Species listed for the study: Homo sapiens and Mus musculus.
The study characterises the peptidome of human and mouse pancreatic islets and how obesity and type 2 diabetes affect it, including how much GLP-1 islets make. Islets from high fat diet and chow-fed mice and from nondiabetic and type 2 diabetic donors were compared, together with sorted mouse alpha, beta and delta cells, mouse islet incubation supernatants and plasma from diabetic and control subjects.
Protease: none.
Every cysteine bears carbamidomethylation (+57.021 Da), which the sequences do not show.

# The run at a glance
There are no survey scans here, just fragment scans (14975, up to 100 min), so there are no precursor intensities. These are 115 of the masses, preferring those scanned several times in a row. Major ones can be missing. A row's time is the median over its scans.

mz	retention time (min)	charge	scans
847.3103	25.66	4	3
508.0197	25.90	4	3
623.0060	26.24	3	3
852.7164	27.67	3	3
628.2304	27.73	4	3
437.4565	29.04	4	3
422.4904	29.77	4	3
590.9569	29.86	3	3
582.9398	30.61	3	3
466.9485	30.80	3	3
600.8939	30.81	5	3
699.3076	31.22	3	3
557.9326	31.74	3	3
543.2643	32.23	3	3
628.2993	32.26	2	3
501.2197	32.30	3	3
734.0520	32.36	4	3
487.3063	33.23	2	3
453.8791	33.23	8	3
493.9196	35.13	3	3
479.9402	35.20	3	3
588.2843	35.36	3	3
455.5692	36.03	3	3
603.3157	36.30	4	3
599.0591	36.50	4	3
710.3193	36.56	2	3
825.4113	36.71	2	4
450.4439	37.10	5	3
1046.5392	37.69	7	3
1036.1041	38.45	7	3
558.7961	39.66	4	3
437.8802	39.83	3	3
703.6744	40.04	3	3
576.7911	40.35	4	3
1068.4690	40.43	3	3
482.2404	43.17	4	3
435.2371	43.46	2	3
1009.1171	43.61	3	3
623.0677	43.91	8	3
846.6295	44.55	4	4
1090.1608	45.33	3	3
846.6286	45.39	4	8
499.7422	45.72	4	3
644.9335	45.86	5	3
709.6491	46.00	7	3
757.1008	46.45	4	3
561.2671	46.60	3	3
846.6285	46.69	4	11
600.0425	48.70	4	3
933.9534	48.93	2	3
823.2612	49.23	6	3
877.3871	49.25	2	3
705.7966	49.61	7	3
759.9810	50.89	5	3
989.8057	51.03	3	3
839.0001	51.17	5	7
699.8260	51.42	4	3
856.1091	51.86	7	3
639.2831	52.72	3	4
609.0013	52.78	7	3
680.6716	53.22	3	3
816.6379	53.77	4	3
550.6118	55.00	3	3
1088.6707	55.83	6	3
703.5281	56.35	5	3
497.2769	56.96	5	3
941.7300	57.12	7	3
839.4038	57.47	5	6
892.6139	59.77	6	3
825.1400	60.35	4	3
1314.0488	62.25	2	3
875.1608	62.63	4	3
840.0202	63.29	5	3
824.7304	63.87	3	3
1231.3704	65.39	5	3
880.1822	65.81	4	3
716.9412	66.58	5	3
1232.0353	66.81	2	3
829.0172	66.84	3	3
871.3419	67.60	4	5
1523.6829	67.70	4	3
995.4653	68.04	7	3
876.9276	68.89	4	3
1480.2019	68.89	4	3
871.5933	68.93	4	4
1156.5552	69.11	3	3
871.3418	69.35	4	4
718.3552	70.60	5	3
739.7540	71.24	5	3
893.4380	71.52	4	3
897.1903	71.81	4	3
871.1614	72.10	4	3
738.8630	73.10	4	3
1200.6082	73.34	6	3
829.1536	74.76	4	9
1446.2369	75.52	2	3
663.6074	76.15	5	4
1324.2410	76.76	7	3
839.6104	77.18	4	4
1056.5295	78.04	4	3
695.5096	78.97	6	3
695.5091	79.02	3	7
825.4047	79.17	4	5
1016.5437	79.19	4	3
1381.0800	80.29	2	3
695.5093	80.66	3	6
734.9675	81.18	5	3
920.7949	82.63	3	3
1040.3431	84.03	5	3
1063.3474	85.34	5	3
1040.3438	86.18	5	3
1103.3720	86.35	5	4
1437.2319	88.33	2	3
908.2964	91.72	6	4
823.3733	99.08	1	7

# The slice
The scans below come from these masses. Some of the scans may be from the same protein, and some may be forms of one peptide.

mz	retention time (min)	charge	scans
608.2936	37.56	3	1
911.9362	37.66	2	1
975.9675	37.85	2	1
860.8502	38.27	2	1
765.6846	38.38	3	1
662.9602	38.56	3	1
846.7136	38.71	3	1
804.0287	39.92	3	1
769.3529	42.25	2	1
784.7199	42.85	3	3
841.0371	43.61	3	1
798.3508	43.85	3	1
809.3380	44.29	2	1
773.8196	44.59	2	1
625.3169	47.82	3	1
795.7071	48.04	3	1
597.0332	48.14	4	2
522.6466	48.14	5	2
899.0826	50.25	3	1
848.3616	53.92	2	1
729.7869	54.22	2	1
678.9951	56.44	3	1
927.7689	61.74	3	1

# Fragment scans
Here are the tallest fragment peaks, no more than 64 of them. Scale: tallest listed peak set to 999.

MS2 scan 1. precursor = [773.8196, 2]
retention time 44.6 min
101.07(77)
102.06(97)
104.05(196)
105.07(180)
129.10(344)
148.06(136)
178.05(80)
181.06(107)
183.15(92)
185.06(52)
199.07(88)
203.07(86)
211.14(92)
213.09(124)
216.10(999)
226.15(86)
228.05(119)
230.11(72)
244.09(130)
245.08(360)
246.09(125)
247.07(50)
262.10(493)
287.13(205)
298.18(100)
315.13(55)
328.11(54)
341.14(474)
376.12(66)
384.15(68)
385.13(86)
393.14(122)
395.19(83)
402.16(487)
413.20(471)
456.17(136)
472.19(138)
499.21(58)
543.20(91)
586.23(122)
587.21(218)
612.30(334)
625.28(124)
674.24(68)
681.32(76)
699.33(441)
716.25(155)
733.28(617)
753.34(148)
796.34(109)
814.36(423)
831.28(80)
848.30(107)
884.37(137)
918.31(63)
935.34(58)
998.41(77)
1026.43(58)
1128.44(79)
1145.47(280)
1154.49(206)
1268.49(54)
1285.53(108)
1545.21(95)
Peak identities: y1 +E = 148.06; y2 +N = 262.10; y3 +M = 393.14; y6 +PDQ = 733.28; y8 +SD = 935.34; y10 +PL = 1145.47; b2 +SQ = 216.10; b3 +A = 287.13; b4 +D = 402.16; b5 +P = 499.21; b6 +L = 612.30; b7 +S = 699.33; b8 +D = 814.36; b10 +PD = 1026.43; b11 +Q = 1154.49; b12 +M = 1285.53; y2-H2O = 244.09; y2-NH3 = 245.08; y3-NH3 = 376.12; y6-NH3 = 716.25; y7-NH3 = 831.28; y8-NH3 = 918.31; y10-NH3 = 1128.44; b2-NH3 = 199.07; b4-H2O = 384.15; b4-NH3 = 385.13; b7-H2O = 681.32; b8-H2O = 796.34; int. PL-CO = 183.15; int. SD-H2O = 185.06; int. SD = 203.07; int. PL = 211.14; int. DP = 213.09; int. MN = 246.09; int. PLS = 298.18; int. QAD = 315.13; int. DPD = 328.11; int. PDQ = 341.14; int. DPLS = 413.20; int. DPDQ = 456.17; int. PDQMN = 586.23; int. PLSDPD = 625.28; Q immonium = 101.07; E immonium = 102.06; M immonium = 104.05
Match: SQADPLSDPDQMNE - 99%

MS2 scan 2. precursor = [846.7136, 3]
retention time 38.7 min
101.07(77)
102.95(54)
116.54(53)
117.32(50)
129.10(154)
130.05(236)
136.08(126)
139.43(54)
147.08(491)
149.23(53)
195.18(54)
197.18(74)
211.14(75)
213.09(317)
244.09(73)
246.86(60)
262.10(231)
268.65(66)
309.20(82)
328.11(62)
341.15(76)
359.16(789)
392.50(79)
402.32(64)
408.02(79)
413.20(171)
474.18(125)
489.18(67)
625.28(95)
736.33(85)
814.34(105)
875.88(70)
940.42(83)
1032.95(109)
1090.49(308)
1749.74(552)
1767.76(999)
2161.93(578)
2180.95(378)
Peak identities: y1 +Q = 147.08; y2 +D = 262.10; y3 +P = 359.16; b2 +QD = 244.09; b4 +TE = 474.18; b16 = 1767.76; b20++ = 1090.49; y1-NH3 = 130.05; y3-H2O = 341.15; b3-NH3 = 328.11; b16-H2O = 1749.74; b16-NH3++ = 875.88; a1 = 101.07; int. PL = 211.14; int. DP = 213.09; int. DPLS = 413.20; int. PLSDPD = 625.28
Match: QDTEEKSRSFSASQADPLSDPDQ - 90%

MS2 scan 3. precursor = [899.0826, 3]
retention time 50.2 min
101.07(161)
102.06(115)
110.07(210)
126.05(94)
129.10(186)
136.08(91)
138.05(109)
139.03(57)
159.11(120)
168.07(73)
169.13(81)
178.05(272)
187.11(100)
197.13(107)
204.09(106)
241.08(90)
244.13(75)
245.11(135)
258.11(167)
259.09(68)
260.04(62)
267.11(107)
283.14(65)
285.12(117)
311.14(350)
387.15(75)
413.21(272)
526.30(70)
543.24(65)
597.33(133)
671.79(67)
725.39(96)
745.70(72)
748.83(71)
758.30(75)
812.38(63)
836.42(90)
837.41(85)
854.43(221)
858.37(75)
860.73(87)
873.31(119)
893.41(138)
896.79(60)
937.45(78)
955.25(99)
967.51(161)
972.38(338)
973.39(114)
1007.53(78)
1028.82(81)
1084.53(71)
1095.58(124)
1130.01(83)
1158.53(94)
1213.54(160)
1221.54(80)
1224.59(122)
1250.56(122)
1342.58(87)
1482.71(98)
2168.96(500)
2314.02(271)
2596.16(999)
Peak identities: y2 +EH = 285.12; y3 +K = 413.21; y4 +I = 526.30; y5 +A = 597.33; y6 +Q = 725.39; y7 +E = 854.43; y8 +I = 967.51; y9 +Q = 1095.58; y12 +EEE = 1482.71; y20 = 2314.02; y21++ +Q = 1221.54; y23 +PG = 2596.16; b2 +VP = 197.13; b10 = 972.38; b12 +LQ = 1213.54; b13 +E = 1342.58; y2-H2O = 267.11; y7-H2O = 836.42; y7-NH3 = 837.41; a2 = 169.13; prec-NH3+++ = 893.41; int. EE-H2O = 241.08; int. QE = 258.11; int. EE = 259.09; int. PGQ = 283.14; int. QEE = 387.15; Q immonium = 101.07; E immonium = 102.06; H immonium = 110.07
Match: VPGQGSSEDDLQEEEQIEQAIKEH - 99%

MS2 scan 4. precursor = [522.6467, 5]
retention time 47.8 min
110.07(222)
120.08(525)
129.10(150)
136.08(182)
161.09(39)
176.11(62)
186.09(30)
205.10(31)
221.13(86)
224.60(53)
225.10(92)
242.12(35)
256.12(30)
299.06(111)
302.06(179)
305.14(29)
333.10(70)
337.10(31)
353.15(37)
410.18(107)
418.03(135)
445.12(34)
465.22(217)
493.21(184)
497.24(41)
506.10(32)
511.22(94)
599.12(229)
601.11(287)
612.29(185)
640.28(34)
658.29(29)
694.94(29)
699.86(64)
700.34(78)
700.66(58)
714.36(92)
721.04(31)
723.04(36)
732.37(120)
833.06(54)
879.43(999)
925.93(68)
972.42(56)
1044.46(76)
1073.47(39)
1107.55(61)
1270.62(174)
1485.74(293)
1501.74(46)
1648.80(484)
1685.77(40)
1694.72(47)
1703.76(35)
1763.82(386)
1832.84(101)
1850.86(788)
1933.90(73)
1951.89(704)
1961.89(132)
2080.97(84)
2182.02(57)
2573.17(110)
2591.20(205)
Peak identities: y7 = 879.43; y9 +LD = 1107.55; y10 +Y = 1270.62; y11++ +K = 699.86; y12 +S = 1485.74; y13 +Y = 1648.80; y14 +D = 1763.82; y15 +S = 1850.86; y15++ = 925.93; y16 +T = 1951.89; b2 +HS = 225.10; b3 +Q = 353.15; b4 +G = 410.18; b5 +T = 511.22; b5++ = 256.12; b6 +F = 658.29; y15-H2O = 1832.84; y16-H2O = 1933.90; y17-H2O = 2080.97; y18-H2O = 2182.02; b5-H2O = 493.21; b6-H2O = 640.28; H immonium = 110.07; F immonium = 120.08; Y immonium = 136.08
Match: HSQGTFTSDYSKYLDSRRAQDF - 99%

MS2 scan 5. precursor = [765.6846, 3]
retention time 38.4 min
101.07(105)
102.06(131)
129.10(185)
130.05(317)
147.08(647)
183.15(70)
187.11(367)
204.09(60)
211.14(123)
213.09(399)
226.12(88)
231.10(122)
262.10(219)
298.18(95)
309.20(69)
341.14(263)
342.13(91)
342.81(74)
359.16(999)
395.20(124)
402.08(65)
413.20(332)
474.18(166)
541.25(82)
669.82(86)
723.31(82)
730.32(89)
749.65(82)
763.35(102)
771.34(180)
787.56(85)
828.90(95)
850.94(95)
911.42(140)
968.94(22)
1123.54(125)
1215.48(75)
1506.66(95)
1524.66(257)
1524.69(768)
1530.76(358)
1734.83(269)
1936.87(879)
Against scan 2, the neutral mass is about 243.09 Da lighter. The peaks in common include scan 2's y1, y2 and y3. Shifted by that mass, divided by the ion's charge: that scan's b4 to 231.10 (b2 here), b16 to 1524.69 (b14 here), b20++ to 968.94 (b18++ here).
Peak identities: y1 +Q = 147.08; y2 +D = 262.10; y3 +P = 359.16; y4 +D = 474.18; y7 +PLS = 771.34; b2 +TE = 231.10; b10 = 1123.54; b12++ +SQ = 669.82; b14 +AD = 1524.69; b16 +PL = 1734.83; b18 +SD = 1936.87; b18++ = 968.94; y1-NH3 = 130.05; y3-H2O = 341.14; b2-H2O = 213.09; b3-H2O = 342.13; b14-H2O = 1506.66; int. PL-CO = 183.15; int. PL = 211.14; int. PLS = 298.18; int. DPLS = 413.20; Q immonium = 101.07; E immonium = 102.06
Match: TEEKSRSFSASQADPLSDPDQ - 90%

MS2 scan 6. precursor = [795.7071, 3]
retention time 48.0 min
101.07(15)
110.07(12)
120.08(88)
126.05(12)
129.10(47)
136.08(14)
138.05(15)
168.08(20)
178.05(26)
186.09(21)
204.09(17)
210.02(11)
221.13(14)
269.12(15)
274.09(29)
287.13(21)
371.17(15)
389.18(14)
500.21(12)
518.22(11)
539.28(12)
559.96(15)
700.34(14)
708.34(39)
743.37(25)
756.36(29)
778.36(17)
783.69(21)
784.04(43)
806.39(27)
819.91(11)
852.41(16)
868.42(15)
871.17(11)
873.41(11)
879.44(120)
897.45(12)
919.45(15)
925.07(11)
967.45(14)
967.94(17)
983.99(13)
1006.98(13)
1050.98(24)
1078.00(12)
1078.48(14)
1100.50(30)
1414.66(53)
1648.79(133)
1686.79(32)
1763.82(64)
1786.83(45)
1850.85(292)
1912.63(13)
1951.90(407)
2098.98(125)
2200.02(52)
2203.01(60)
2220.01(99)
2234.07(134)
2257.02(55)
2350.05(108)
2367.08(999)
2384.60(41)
Compared with scan 4, this peptide measures about 224.10 Da lighter. Recurring here: scan 4's y7, y13, y14, y15 and y16.
Peak identities: y7 = 879.44; y12++ = 743.37; y13 +Y = 1648.79; y14 +D = 1763.82; y15 +S = 1850.85; y16 +T = 1951.90; y17 +F = 2098.98; y18 +T = 2200.02; y18++ = 1100.50; y19 +G = 2257.02; b2 +QG = 186.09; b3 +T = 287.13; b19 = 2220.01; y14-H2O++ = 873.41; y16-H2O++ = 967.45; y16-NH3++ = 967.94; b2-H2O = 168.08; b3-H2O = 269.12; b5-NH3 = 518.22; b19-NH3 = 2203.01; a1 = 101.07; F immonium = 120.08; Y immonium = 136.08
Match: QGTFTSDYSKYLDSRRAQDF - 99%

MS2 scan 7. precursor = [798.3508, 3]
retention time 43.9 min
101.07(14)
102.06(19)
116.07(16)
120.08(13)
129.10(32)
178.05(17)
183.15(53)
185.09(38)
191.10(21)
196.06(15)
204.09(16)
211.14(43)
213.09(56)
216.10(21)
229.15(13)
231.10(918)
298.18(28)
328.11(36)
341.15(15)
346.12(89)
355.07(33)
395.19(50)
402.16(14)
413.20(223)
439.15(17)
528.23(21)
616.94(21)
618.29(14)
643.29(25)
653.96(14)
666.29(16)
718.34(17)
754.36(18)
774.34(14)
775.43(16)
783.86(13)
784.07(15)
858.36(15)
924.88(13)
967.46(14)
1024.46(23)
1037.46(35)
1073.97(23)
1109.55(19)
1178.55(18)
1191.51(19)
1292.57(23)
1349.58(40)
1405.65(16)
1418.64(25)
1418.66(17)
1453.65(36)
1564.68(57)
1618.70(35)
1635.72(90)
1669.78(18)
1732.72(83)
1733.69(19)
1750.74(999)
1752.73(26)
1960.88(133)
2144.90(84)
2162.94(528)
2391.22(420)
Peak identities: y2 +PD = 231.10; y3 +D = 346.12; y6 +PLS = 643.29; b3 +[Gln->pyro-Glu]-QDT = 328.11; b10 = 1191.51; b12 +SA = 1349.58; b14 +SQ = 1564.68; b15 +A = 1635.72; b16 +D = 1750.74; b18 +PL = 1960.88; b19++ +S = 1024.46; b20 +D = 2162.94; y2-H2O = 213.09; y5-H2O = 528.23; b4-H2O = 439.15; b12-H2O++ = 666.29; b14-NH3++ = 774.34; b15-NH3 = 1618.70; b16-H2O = 1732.72; b20-H2O = 2144.90; int. PL-CO = 183.15; int. PL = 211.14; int. SQ = 216.10; int. PLS = 298.18; int. SQAD = 402.16; int. DPLS = 413.20; Q immonium = 101.07; E immonium = 102.06; F immonium = 120.08
Match: [Gln->pyro-Glu]-QDTEEKSRSFSASQADPLSDPD - 90%

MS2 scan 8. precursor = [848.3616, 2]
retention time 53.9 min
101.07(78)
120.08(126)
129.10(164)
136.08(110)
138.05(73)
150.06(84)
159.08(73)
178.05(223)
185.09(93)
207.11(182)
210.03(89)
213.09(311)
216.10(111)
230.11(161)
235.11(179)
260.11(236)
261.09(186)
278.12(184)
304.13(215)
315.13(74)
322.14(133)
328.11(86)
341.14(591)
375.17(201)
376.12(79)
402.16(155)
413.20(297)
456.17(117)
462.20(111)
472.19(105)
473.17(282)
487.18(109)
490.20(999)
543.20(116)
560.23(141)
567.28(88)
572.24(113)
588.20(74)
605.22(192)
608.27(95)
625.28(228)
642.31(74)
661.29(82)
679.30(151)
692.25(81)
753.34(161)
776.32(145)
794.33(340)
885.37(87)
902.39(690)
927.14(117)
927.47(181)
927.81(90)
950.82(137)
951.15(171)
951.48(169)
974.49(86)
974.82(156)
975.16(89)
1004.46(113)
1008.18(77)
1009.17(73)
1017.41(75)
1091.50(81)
Peak identities: y1 +M = 150.06; y2 +Q = 278.12; y4 +PD = 490.20; y5 +D = 605.22; y6 +S = 692.25; y8 +PL = 902.39; y9 +D = 1017.41; b2 +SF = 235.11; b3 +S = 322.14; b6 +ASQ = 608.27; b7 +A = 679.30; b8 +D = 794.33; b10 +PL = 1004.46; b11 +S = 1091.50; y2-H2O = 260.11; y2-NH3 = 261.09; y3-NH3 = 376.12; y4-H2O = 472.19; y4-NH3 = 473.17; y5-NH3 = 588.20; y8-NH3 = 885.37; b3-H2O = 304.13; b4-H2O = 375.17; b5-H2O = 462.20; b7-H2O = 661.29; b8-H2O = 776.32; a2 = 207.11; int. SA = 159.08; int. DP-CO = 185.09; int. DP = 213.09; int. SQ = 216.10; int. QAD = 315.13; int. DPD = 328.11; int. PDQ = 341.14; int. SQAD = 402.16; int. DPLS = 413.20; int. DPDQ = 456.17; int. PLSDPD = 625.28; Q immonium = 101.07; F immonium = 120.08
Match: SFSASQADPLSDPDQM - 99%

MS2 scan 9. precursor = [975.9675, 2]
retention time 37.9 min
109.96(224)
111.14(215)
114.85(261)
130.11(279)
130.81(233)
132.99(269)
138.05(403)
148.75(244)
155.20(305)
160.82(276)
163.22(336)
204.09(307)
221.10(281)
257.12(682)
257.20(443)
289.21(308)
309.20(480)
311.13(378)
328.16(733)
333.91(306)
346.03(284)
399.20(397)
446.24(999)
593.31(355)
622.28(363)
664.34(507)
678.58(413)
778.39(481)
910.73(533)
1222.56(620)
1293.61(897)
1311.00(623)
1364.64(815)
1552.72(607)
Peak identities: y4 = 446.24; y5 +F = 593.31; y6 +A = 664.34; y7 +N = 778.39; y12 = 1222.56; y13 +A = 1293.61; y14 +A = 1364.64; y16 +ST = 1552.72; b3 +AAN = 257.12; b4 +A = 328.16; b5 +A = 399.20; b4-NH3 = 311.13
Match: AANAASTAASSAAQNAFKGNQ - 99%

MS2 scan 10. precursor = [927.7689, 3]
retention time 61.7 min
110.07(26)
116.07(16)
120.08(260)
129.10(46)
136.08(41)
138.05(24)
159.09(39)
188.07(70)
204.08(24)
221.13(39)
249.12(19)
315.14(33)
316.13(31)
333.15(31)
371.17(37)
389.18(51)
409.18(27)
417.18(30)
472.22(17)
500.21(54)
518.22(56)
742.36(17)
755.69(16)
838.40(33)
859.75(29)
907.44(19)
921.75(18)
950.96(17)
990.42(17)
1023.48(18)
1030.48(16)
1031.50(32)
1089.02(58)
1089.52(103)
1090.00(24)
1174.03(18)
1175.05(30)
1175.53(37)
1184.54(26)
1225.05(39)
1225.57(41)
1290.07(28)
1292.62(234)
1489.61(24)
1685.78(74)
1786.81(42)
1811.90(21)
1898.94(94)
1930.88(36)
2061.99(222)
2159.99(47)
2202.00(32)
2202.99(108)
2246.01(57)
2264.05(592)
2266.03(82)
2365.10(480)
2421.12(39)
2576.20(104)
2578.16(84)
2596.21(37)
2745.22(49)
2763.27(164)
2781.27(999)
Peak identities: y2 +QW = 333.15; y10 = 1292.62; y14 = 1811.90; y15 +S = 1898.94; y16 +Y = 2061.99; y16++ = 1031.50; y17++ +D = 1089.02; y18 +S = 2264.05; y19 +T = 2365.10; b4 = 417.18; b5 +T = 518.22; b19 = 2202.99; b20++ +F = 1175.53; y2-H2O = 315.14; y2-NH3 = 316.13; y17-NH3 = 2159.99; y21-NH3 = 2596.21; b5-H2O = 500.21; a4 = 389.18; prec-H2O+++ = 921.75; prec = 2781.27; int. TF-CO = 221.13; int. TF = 249.12; F immonium = 120.08; Y immonium = 136.08; W immonium = 159.09; y17++ isotope = 1089.52
Match: [Gln->pyro-Glu]-QGTFTSDYSKYLDSRRAQDFVQW - 90%

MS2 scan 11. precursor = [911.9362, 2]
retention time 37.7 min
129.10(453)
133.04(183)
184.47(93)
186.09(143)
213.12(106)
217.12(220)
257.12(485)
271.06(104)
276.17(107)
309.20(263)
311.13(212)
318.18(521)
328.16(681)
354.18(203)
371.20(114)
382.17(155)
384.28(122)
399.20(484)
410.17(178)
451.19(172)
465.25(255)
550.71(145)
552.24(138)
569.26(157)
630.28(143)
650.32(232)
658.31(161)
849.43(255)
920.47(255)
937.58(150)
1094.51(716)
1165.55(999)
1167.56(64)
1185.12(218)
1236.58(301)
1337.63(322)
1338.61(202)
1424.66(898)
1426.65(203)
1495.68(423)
Against scan 9, this peptide measures about 128.06 Da lighter. Recurring here: scan 9's b3, b4 and b5. Shifted by that mass: scan 9's y4 to 318.18 (y3 here), y5 to 465.25 (y4 here), y7 to 650.32 (y6 here), y12 to 1094.51 (y11 here), y13 to 1165.55 (y12 here).
Peak identities: y3 +KGN = 318.18; y4 +F = 465.25; y6 +NA = 650.32; y8 +AQ = 849.43; y9 +A = 920.47; y11 +SS = 1094.51; y12 +A = 1165.55; y13 +A = 1236.58; y14 +T = 1337.63; y15 +S = 1424.66; b3 +AAN = 257.12; b4 +A = 328.16; b5 +A = 399.20; b8 +STA = 658.31; b4-NH3 = 311.13; b5-NH3 = 382.17; b7-H2O = 569.26; a5 = 371.20; int. AN = 186.09; int. FK = 276.17
Match: AANAASTAASSAAQNAFKGN - 99%

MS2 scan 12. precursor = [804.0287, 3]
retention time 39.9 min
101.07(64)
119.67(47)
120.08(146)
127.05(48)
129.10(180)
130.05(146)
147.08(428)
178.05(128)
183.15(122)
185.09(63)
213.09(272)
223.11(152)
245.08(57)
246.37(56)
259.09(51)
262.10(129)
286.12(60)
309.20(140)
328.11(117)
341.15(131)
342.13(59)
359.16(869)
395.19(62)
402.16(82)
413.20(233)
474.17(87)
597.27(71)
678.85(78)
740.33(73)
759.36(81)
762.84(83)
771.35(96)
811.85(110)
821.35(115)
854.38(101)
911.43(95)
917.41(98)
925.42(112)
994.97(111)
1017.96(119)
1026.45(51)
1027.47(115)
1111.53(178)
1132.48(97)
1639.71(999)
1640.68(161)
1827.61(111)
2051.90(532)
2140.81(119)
Relative to scan 5, the neutral mass is about 115.03 Da heavier. Recurring here: scan 5's y1, y2, y3, y4 and y7. Moved by the same mass, divided by the ion's charge: scan 5's b14 to 1639.71 (b15 here), b18 to 2051.90 (b19 here), b18++ to 1026.45 (b19++ here).
Peak identities: y1 +Q = 147.08; y2 +D = 262.10; y3 +P = 359.16; y4 +D = 474.17; y7 +PLS = 771.35; b14++ = 762.84; b15 +D = 1639.71; b17++ +PL = 925.42; b19 +SD = 2051.90; b19++ = 1026.45; b21++ +PD = 1132.48; y1-NH3 = 130.05; y2-NH3 = 245.08; y3-H2O = 341.15; y3-NH3 = 342.13; b3-H2O = 328.11; b15-NH3++ = 811.85; b19-NH3++ = 1017.96; int. DP-CO = 185.09; int. DP = 213.09; int. EE = 259.09; int. DPLS = 413.20; Q immonium = 101.07; F immonium = 120.08
Match: DTEEKSRSFSASQADPLSDPDQ - 90%

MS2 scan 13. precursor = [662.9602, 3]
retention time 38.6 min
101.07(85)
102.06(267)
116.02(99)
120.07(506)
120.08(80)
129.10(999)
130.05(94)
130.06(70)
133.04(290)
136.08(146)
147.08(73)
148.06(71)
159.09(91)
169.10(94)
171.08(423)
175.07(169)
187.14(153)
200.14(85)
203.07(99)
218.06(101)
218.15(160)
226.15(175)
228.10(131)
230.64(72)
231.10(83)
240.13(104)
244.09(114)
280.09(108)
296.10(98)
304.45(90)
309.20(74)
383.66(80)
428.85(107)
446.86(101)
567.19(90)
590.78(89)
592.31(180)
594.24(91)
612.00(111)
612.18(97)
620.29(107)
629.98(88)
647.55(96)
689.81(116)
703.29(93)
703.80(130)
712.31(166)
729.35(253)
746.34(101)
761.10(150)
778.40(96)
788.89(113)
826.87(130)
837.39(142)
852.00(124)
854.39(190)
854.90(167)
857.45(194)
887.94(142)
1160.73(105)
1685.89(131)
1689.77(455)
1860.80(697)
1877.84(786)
Peak identities: y1 +T = 120.07; y2 +C = 280.09; b2 +DS = 203.07; b7 = 729.35; b8 +K = 857.45; b10++ +CY = 590.78; b12++ +NE = 712.31; b15++ +LNG = 854.39; y1-H2O = 102.06; b12-NH3++ = 703.80; b15-H2O = 1689.77; a2 = 175.07; int. CYNE = 567.19; C(cam) immonium = 133.04; Y immonium = 136.08
Match: DSLGREAKCYNELNGCT - 90%

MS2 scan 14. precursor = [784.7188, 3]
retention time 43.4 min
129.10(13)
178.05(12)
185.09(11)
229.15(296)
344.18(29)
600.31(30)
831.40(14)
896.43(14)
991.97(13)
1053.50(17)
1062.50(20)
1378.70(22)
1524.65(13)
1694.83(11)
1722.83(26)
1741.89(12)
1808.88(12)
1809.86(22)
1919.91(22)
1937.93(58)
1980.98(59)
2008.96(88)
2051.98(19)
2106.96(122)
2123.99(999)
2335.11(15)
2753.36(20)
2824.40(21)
Peak identities: y2 +PL = 229.15; y3 +D = 344.18; b5 = 600.31; b15 = 1722.83; b16 +S = 1809.86; b17 +Q = 1937.93; b18 +A = 2008.96; b19 +D = 2123.99; b19++ = 1062.50; b16-H2O++ = 896.43; b17-H2O = 1919.91; b19-NH3 = 2106.96; b19-H2O++ = 1053.50; a15 = 1694.83
Match: RSLQDTEEKSRSFSASQADPL - 90%

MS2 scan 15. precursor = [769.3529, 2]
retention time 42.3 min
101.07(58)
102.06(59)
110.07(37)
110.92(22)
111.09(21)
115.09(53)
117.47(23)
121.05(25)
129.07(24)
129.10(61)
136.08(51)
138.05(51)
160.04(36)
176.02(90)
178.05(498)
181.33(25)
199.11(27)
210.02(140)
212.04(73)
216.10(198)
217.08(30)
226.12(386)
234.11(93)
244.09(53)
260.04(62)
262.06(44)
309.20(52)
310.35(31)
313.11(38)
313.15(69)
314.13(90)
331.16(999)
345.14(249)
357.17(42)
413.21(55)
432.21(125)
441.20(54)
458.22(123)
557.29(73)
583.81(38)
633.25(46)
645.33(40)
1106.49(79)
Peak identities: y2 +QS = 234.11; y3 +P = 331.16; y4 +T = 432.21; b2 +TN = 216.10; b3 +E = 345.14; b4 +I = 458.22; b5 +V = 557.29; b9 = 1106.49; y2-NH3 = 217.08; y3-H2O = 313.15; y3-NH3 = 314.13; b4-NH3 = 441.20; int. TP = 199.11; int. PQ = 226.12; int. NE = 244.09; int. NEI = 357.17; Q immonium = 101.07; E immonium = 102.06; Y immonium = 136.08
Match: TNEIVEEQYTPQS - 99%

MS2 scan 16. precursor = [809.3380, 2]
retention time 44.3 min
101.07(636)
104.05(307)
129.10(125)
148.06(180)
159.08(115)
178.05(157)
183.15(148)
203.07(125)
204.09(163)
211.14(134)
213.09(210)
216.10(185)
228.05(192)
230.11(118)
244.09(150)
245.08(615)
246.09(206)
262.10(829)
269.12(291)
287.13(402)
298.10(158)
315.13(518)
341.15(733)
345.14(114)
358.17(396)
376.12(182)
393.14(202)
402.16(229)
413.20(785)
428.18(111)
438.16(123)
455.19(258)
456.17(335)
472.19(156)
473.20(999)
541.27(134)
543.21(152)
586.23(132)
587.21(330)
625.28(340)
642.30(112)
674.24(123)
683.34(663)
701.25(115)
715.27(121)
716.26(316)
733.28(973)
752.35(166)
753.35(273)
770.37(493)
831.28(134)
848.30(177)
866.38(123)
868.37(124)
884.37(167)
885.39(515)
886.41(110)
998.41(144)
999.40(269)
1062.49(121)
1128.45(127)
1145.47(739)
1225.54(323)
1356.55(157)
Against scan 1, this peptide measures about 71.04 Da heavier. Shared peaks include that scan's y1, y2, y3, y6 and y10. Shifted by that mass: scan 1's b2 to 287.13 (b3 here), b3 to 358.17 (b4 here), b4 to 473.20 (b5 here), b6 to 683.34 (b7 here), b7 to 770.37 (b8 here).
Peak identities: y1 +E = 148.06; y2 +N = 262.10; y3 +M = 393.14; y6 +PDQ = 733.28; y7 +D = 848.30; y10 +PLS = 1145.47; b2 +AS = 159.08; b3 +Q = 287.13; b4 +A = 358.17; b5 +D = 473.20; b7 +PL = 683.34; b8 +S = 770.37; b9 +D = 885.39; b12 +PDQ = 1225.54; y2-H2O = 244.09; y2-NH3 = 245.08; y3-NH3 = 376.12; y6-H2O = 715.27; y6-NH3 = 716.26; y7-NH3 = 831.28; y10-NH3 = 1128.45; b3-H2O = 269.12; b4-NH3 = 341.15; b5-H2O = 455.19; b5-NH3 = 456.17; b8-H2O = 752.35; b8-NH3 = 753.35; b9-NH3 = 868.37; int. PL-CO = 183.15; int. SD = 203.07; int. PL = 211.14; int. DP = 213.09; int. SQ = 216.10; int. MN = 246.09; int. QAD = 315.13; int. SQAD = 402.16; int. DPLS = 413.20; int. PDQM = 472.19; int. PDQMN = 586.23; int. PLSDPD = 625.28; Q immonium = 101.07; M immonium = 104.05
Match: ASQADPLSDPDQMNE - 99%

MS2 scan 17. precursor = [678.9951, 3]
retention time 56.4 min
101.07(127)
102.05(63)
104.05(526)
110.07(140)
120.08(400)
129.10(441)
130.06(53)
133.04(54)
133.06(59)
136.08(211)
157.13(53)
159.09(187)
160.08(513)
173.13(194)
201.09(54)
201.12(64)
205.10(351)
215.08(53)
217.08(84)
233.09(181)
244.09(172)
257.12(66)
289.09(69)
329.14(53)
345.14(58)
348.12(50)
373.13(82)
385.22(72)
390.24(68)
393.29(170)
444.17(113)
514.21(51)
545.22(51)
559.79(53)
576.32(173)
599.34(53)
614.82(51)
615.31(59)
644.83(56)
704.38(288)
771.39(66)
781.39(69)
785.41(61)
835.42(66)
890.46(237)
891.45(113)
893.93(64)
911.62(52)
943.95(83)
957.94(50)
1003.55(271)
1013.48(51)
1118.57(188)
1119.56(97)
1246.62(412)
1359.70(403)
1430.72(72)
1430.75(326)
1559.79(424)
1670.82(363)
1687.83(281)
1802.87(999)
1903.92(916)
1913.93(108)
Peak identities: y3 +RKS = 390.24; y4 +W = 576.32; y5 +Q = 704.38; y6 +W = 890.46; y7 +L = 1003.55; y8 +D = 1118.57; y8++ = 559.79; y9 +Q = 1246.62; y10 +I = 1359.70; y11 +A = 1430.75; y12 +E = 1559.79; y13 +Q = 1687.83; y14 +D = 1802.87; y15 +T = 1903.92; b2 +MT = 233.09; b3 +D = 348.12; y9-H2O++ = 614.82; y9-NH3++ = 615.31; y12-H2O++ = 771.39; y13-NH3 = 1670.82; y13-H2O++ = 835.42; y15-NH3++ = 943.95; b2-H2O = 215.08; a2 = 205.10; int. EA = 201.09; int. TD = 217.08; int. DQ = 244.09; int. QEA = 329.14; int. TDQ = 345.14; int. DQE = 373.13; int. DQEA = 444.17; int. QWRK = 599.34; Q immonium = 101.07; E immonium = 102.05; M immonium = 104.05; W immonium = 159.09
Match: MTDQEAIQDLWQWRKS - 99%

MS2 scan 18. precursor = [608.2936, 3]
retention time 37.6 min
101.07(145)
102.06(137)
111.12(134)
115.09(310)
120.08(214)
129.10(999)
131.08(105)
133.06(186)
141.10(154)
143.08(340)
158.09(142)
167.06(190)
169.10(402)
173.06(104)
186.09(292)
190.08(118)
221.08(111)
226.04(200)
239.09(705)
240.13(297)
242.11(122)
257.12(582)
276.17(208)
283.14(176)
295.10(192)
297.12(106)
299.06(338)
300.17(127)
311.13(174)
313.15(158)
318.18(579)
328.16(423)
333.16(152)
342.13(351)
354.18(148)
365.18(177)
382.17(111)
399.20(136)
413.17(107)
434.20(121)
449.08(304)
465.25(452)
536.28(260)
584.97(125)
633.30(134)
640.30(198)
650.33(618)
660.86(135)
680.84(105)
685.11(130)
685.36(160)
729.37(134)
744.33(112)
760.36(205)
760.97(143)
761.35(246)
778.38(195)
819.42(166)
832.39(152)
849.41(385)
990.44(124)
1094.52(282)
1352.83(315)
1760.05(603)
The same neutral mass as scan 11, at another charge and at about the same time. Recurring here: that scan's b3, b4, b5, y3, y4, y6, y8 and y11.
Peak identities: y1 +N = 133.06; y2 +G = 190.08; y3 +K = 318.18; y4 +F = 465.25; y5 +A = 536.28; y6 +N = 650.33; y8 +AQ = 849.41; y11 +SSA = 1094.52; b2 +AA = 143.08; b3 +N = 257.12; b4 +A = 328.16; b5 +A = 399.20; y2-NH3 = 173.06; y3-H2O = 300.17; y6-NH3 = 633.30; y7-NH3 = 761.35; b4-NH3 = 311.13; b5-NH3 = 382.17; a2 = 115.09; int. AN-CO = 158.09; int. AN = 186.09; int. FK = 276.17; int. NAF = 333.16; Q immonium = 101.07; F immonium = 120.08
Match: AANAASTAASSAAQNAFKGN - 99%

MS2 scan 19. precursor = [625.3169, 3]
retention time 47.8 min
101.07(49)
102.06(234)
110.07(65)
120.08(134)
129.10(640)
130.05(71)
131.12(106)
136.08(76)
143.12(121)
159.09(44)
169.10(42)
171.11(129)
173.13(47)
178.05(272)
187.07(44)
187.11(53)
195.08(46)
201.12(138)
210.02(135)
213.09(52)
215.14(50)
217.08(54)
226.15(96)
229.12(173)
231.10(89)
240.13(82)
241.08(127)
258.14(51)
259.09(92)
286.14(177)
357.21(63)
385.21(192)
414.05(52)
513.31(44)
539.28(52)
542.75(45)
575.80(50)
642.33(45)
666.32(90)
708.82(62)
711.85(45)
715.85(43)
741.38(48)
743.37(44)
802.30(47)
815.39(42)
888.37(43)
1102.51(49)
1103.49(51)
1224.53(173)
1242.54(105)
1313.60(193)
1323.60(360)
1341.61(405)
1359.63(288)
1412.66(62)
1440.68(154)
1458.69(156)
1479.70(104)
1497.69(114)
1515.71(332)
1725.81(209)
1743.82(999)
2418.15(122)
Peak identities: y1 +L-[Amidated] = 131.12; b2 +EE = 259.09; b12 = 1359.63; b13 +V = 1458.69; b14 +G = 1515.71; b16 +ID = 1743.82; b2-H2O = 241.08; b9-H2O++ = 542.75; b11-H2O = 1242.54; b12-H2O = 1341.61; b13-H2O = 1440.68; b14-H2O = 1497.69; b16-H2O = 1725.81; a1 = 102.06; a2 = 231.10; int. GI-CO = 143.12; int. GI = 171.11; int. TV-CO = 173.13; int. TV = 201.12; int. ID = 229.12; int. KE-H2O = 240.13; int. KE = 258.14; int. GID = 286.14; int. VGTV = 357.21; int. VGID = 385.21
Match: EEEDKKEDVGTVVGIDL-[Amidated] - 90%

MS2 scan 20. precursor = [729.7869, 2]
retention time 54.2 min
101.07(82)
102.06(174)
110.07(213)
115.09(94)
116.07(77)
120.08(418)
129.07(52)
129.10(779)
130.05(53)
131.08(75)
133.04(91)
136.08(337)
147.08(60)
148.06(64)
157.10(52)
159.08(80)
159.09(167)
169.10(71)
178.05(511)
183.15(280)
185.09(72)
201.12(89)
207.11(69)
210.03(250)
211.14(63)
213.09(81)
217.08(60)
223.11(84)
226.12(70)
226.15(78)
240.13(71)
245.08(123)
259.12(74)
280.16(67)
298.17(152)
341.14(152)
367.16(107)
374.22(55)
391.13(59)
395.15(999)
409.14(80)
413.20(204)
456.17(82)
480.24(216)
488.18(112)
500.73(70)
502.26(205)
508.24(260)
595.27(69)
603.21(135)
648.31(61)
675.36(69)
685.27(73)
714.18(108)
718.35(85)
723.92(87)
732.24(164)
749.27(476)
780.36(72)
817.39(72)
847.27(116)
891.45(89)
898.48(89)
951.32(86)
Peak identities: y1 +E = 148.06; y3 +M[Oxidation]N = 409.14; y6 +PDQ = 749.27; y8 +SD = 951.32; b4 = 395.15; b5 +L = 508.24; b6 +S = 595.27; y1-H2O = 130.05; y2-NH3 = 245.08; y3-H2O = 391.13; y6-NH3 = 732.24; y7-NH3 = 847.27; a4 = 367.16; a5 = 480.24; int. PLS-H2O = 280.16; int. PLS = 298.17; int. PDQ = 341.14; int. DPLS = 413.20; int. DPDQ = 456.17; int. PDQM[Oxidation] = 488.18; Q immonium = 101.07; E immonium = 102.06
Match: [Gln->pyro-Glu]-QADPLSDPDQM[Oxidation]NE - 98%

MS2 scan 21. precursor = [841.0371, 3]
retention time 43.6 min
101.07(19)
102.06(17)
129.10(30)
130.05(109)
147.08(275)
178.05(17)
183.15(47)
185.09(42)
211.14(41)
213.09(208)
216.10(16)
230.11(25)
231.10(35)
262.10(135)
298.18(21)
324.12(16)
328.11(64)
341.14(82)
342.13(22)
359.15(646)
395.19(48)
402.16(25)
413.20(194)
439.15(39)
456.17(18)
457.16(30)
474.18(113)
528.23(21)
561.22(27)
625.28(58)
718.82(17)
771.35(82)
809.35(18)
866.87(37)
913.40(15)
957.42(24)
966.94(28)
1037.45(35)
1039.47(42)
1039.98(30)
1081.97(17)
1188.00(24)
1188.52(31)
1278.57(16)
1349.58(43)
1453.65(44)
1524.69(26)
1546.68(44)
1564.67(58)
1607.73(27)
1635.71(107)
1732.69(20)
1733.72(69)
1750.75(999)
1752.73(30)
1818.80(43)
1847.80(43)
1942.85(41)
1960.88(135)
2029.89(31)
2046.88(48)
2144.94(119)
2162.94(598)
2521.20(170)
Compared with scan 2, the neutral mass is about 17.03 Da lighter. The peaks in common include scan 2's y1, y2 and y3. Shifted by that mass, divided by the ion's charge: scan 2's b4 to 457.16, b16 to 1750.75, b20++ to 1081.97.
Peak identities: y1 +Q = 147.08; y2 +D = 262.10; y3 +P = 359.15; y4 +D = 474.18; y5 +S = 561.22; y7 +PL = 771.35; b3 +[Gln->pyro-Glu]-QDT = 328.11; b4 +E = 457.16; b8 = 957.42; b11 +SFS = 1278.57; b12 +A = 1349.58; b13++ +S = 718.82; b14 +Q = 1564.67; b15 +A = 1635.71; b16 +D = 1750.75; b17 +P = 1847.80; b18 +L = 1960.88; b20 +SD = 2162.94; b20++ = 1081.97; b22++ +PD = 1188.00; y1-NH3 = 130.05; y3-H2O = 341.14; y3-NH3 = 342.13; y4-H2O = 456.17; b4-H2O = 439.15; b14-H2O = 1546.68; b15-H2O++ = 809.35; b16-NH3 = 1733.72; b16-H2O++ = 866.87; b18-H2O = 1942.85; b19-H2O = 2029.89; b20-H2O = 2144.94; a15 = 1607.73; int. PL-CO = 183.15; int. DP-CO = 185.09; int. PL = 211.14; int. DP = 213.09; int. SQ = 216.10; int. TE = 231.10; int. PLS = 298.18; int. SQAD = 402.16; int. DPLS = 413.20; int. PLSDPD = 625.28; Q immonium = 101.07; E immonium = 102.06
Match: [Gln->pyro-Glu]-QDTEEKSRSFSASQADPLSDPDQ - 99%

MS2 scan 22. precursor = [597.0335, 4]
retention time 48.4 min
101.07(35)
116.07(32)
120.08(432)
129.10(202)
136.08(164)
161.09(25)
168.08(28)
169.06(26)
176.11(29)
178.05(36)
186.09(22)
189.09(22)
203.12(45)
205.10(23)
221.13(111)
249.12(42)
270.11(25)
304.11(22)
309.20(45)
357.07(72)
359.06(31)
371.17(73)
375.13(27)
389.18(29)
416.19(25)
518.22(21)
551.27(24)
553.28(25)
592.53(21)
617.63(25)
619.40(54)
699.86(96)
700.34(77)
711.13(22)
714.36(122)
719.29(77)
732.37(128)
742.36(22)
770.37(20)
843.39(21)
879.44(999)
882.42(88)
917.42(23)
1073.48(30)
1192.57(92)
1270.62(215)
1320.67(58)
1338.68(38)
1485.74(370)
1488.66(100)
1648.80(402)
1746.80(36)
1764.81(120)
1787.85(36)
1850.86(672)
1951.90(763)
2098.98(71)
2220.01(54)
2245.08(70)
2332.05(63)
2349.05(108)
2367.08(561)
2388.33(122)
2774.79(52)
The same neutral mass as scan 6, in a different charge state and at about the same time. The peaks in common include scan 6's b2, b19, y7, y13, y15, y16 and y17.
Peak identities: y7 = 879.44; y10 +YLD = 1270.62; y11++ +K = 699.86; y12 +S = 1485.74; y13 +Y = 1648.80; y14++ +D = 882.42; y15 +S = 1850.86; y15+++ = 617.63; y16 +T = 1951.90; y17 +F = 2098.98; y17+++ = 700.34; b2 +QG = 186.09; b19 = 2220.01; y14-NH3 = 1746.80; y15-NH3++ = 917.42; b2-H2O = 168.08; b2-NH3 = 169.06; b3-NH3 = 270.11; b4-H2O = 416.19; b5-NH3 = 518.22; b7-H2O = 719.29; b13-H2O = 1488.66; a1 = 101.07; prec-H2O++++ = 592.53; int. TS-CO = 161.09; int. TS = 189.09; int. TF-CO = 221.13; int. TF = 249.12; int. TSD = 304.11; F immonium = 120.08; Y immonium = 136.08
Match: QGTFTSDYSKYLDSRRAQDF - 99%

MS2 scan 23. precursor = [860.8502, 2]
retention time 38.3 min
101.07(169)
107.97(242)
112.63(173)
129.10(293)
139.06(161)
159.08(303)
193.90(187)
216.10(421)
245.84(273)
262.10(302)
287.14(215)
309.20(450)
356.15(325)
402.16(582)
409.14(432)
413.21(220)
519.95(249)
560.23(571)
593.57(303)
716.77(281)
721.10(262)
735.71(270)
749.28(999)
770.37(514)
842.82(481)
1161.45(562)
Relative to scan 20, this peptide measures about 262.13 Da heavier. Recurring here: scan 20's y3 and y6. Shifted by that mass: scan 20's b5 to 770.37 (b8 here).
Peak identities: y2 +NE = 262.10; y3 +M[Oxidation] = 409.14; y6 +PDQ = 749.28; b2 +SA = 159.08; b6 = 560.23; b8 +PL = 770.37; b4-H2O = 356.15; int. SQ = 216.10; int. ASQ = 287.14; int. SQAD = 402.16; Q immonium = 101.07
Match: SASQADPLSDPDQM[Oxidation]NE - 90%

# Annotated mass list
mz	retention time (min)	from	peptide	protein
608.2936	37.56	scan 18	AANAASTAASSAAQNAFKGN	SCAMP1
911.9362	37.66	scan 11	AANAASTAASSAAQNAFKGN	SCAMP1
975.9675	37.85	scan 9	AANAASTAASSAAQNAFKGNQ	SCAMP1
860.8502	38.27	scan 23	SASQADPLSDPDQM[Oxidation]NE	GCG
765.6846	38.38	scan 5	TEEKSRSFSASQADPLSDPDQ	GCG
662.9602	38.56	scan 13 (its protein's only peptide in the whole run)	DSLGREAKCYNELNGCT	SPINK1 (rests on one peptide)
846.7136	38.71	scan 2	QDTEEKSRSFSASQADPLSDPDQ	GCG
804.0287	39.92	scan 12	DTEEKSRSFSASQADPLSDPDQ	GCG
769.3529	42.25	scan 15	TNEIVEEQYTPQS	SCG2
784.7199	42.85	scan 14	RSLQDTEEKSRSFSASQADPL	GCG
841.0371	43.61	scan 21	[Gln->pyro-Glu]-QDTEEKSRSFSASQADPLSDPDQ	GCG
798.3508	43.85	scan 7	[Gln->pyro-Glu]-QDTEEKSRSFSASQADPLSDPD	GCG
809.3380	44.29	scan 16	ASQADPLSDPDQMNE	GCG
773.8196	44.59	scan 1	SQADPLSDPDQMNE	GCG
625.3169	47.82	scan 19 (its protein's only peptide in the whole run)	EEEDKKEDVGTVVGIDL-[Amidated]	HSPA5 (rests on one peptide)
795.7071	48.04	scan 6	QGTFTSDYSKYLDSRRAQDF	GCG
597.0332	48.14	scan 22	QGTFTSDYSKYLDSRRAQDF	GCG
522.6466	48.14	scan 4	HSQGTFTSDYSKYLDSRRAQDF	GCG
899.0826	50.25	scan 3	VPGQGSSEDDLQEEEQIEQAIKEH	SCG2
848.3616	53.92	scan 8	SFSASQADPLSDPDQM	GCG
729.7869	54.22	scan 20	[Gln->pyro-Glu]-QADPLSDPDQM[Oxidation]NE	GCG
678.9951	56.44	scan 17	MTDQEAIQDLWQWRKS	NPM1
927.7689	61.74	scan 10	[Gln->pyro-Glu]-QGTFTSDYSKYLDSRRAQDFVQW	GCG

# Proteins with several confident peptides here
- Scans 1, 2, 4, 5, 6, 7, 8, 10, 12, 14, 16, 20, 21, 22 and 23: 13 peptides of Pro-glucagon (GCG, P01275, Homo sapiens). These scans cover residues 21-49 and 53-77 of its 180 residues.
- Scans 3 and 15: 2 peptides of Secretogranin-2 (SCG2, P13521, Homo sapiens). These scans cover residues 182-194 and 527-550 of its 617 residues.
- Scans 9, 11 and 18: 2 peptides of Secretory carrier-associated membrane protein 1 (SCAMP1, O15126, Homo sapiens). These scans cover residues 317-337 of its 338 residues.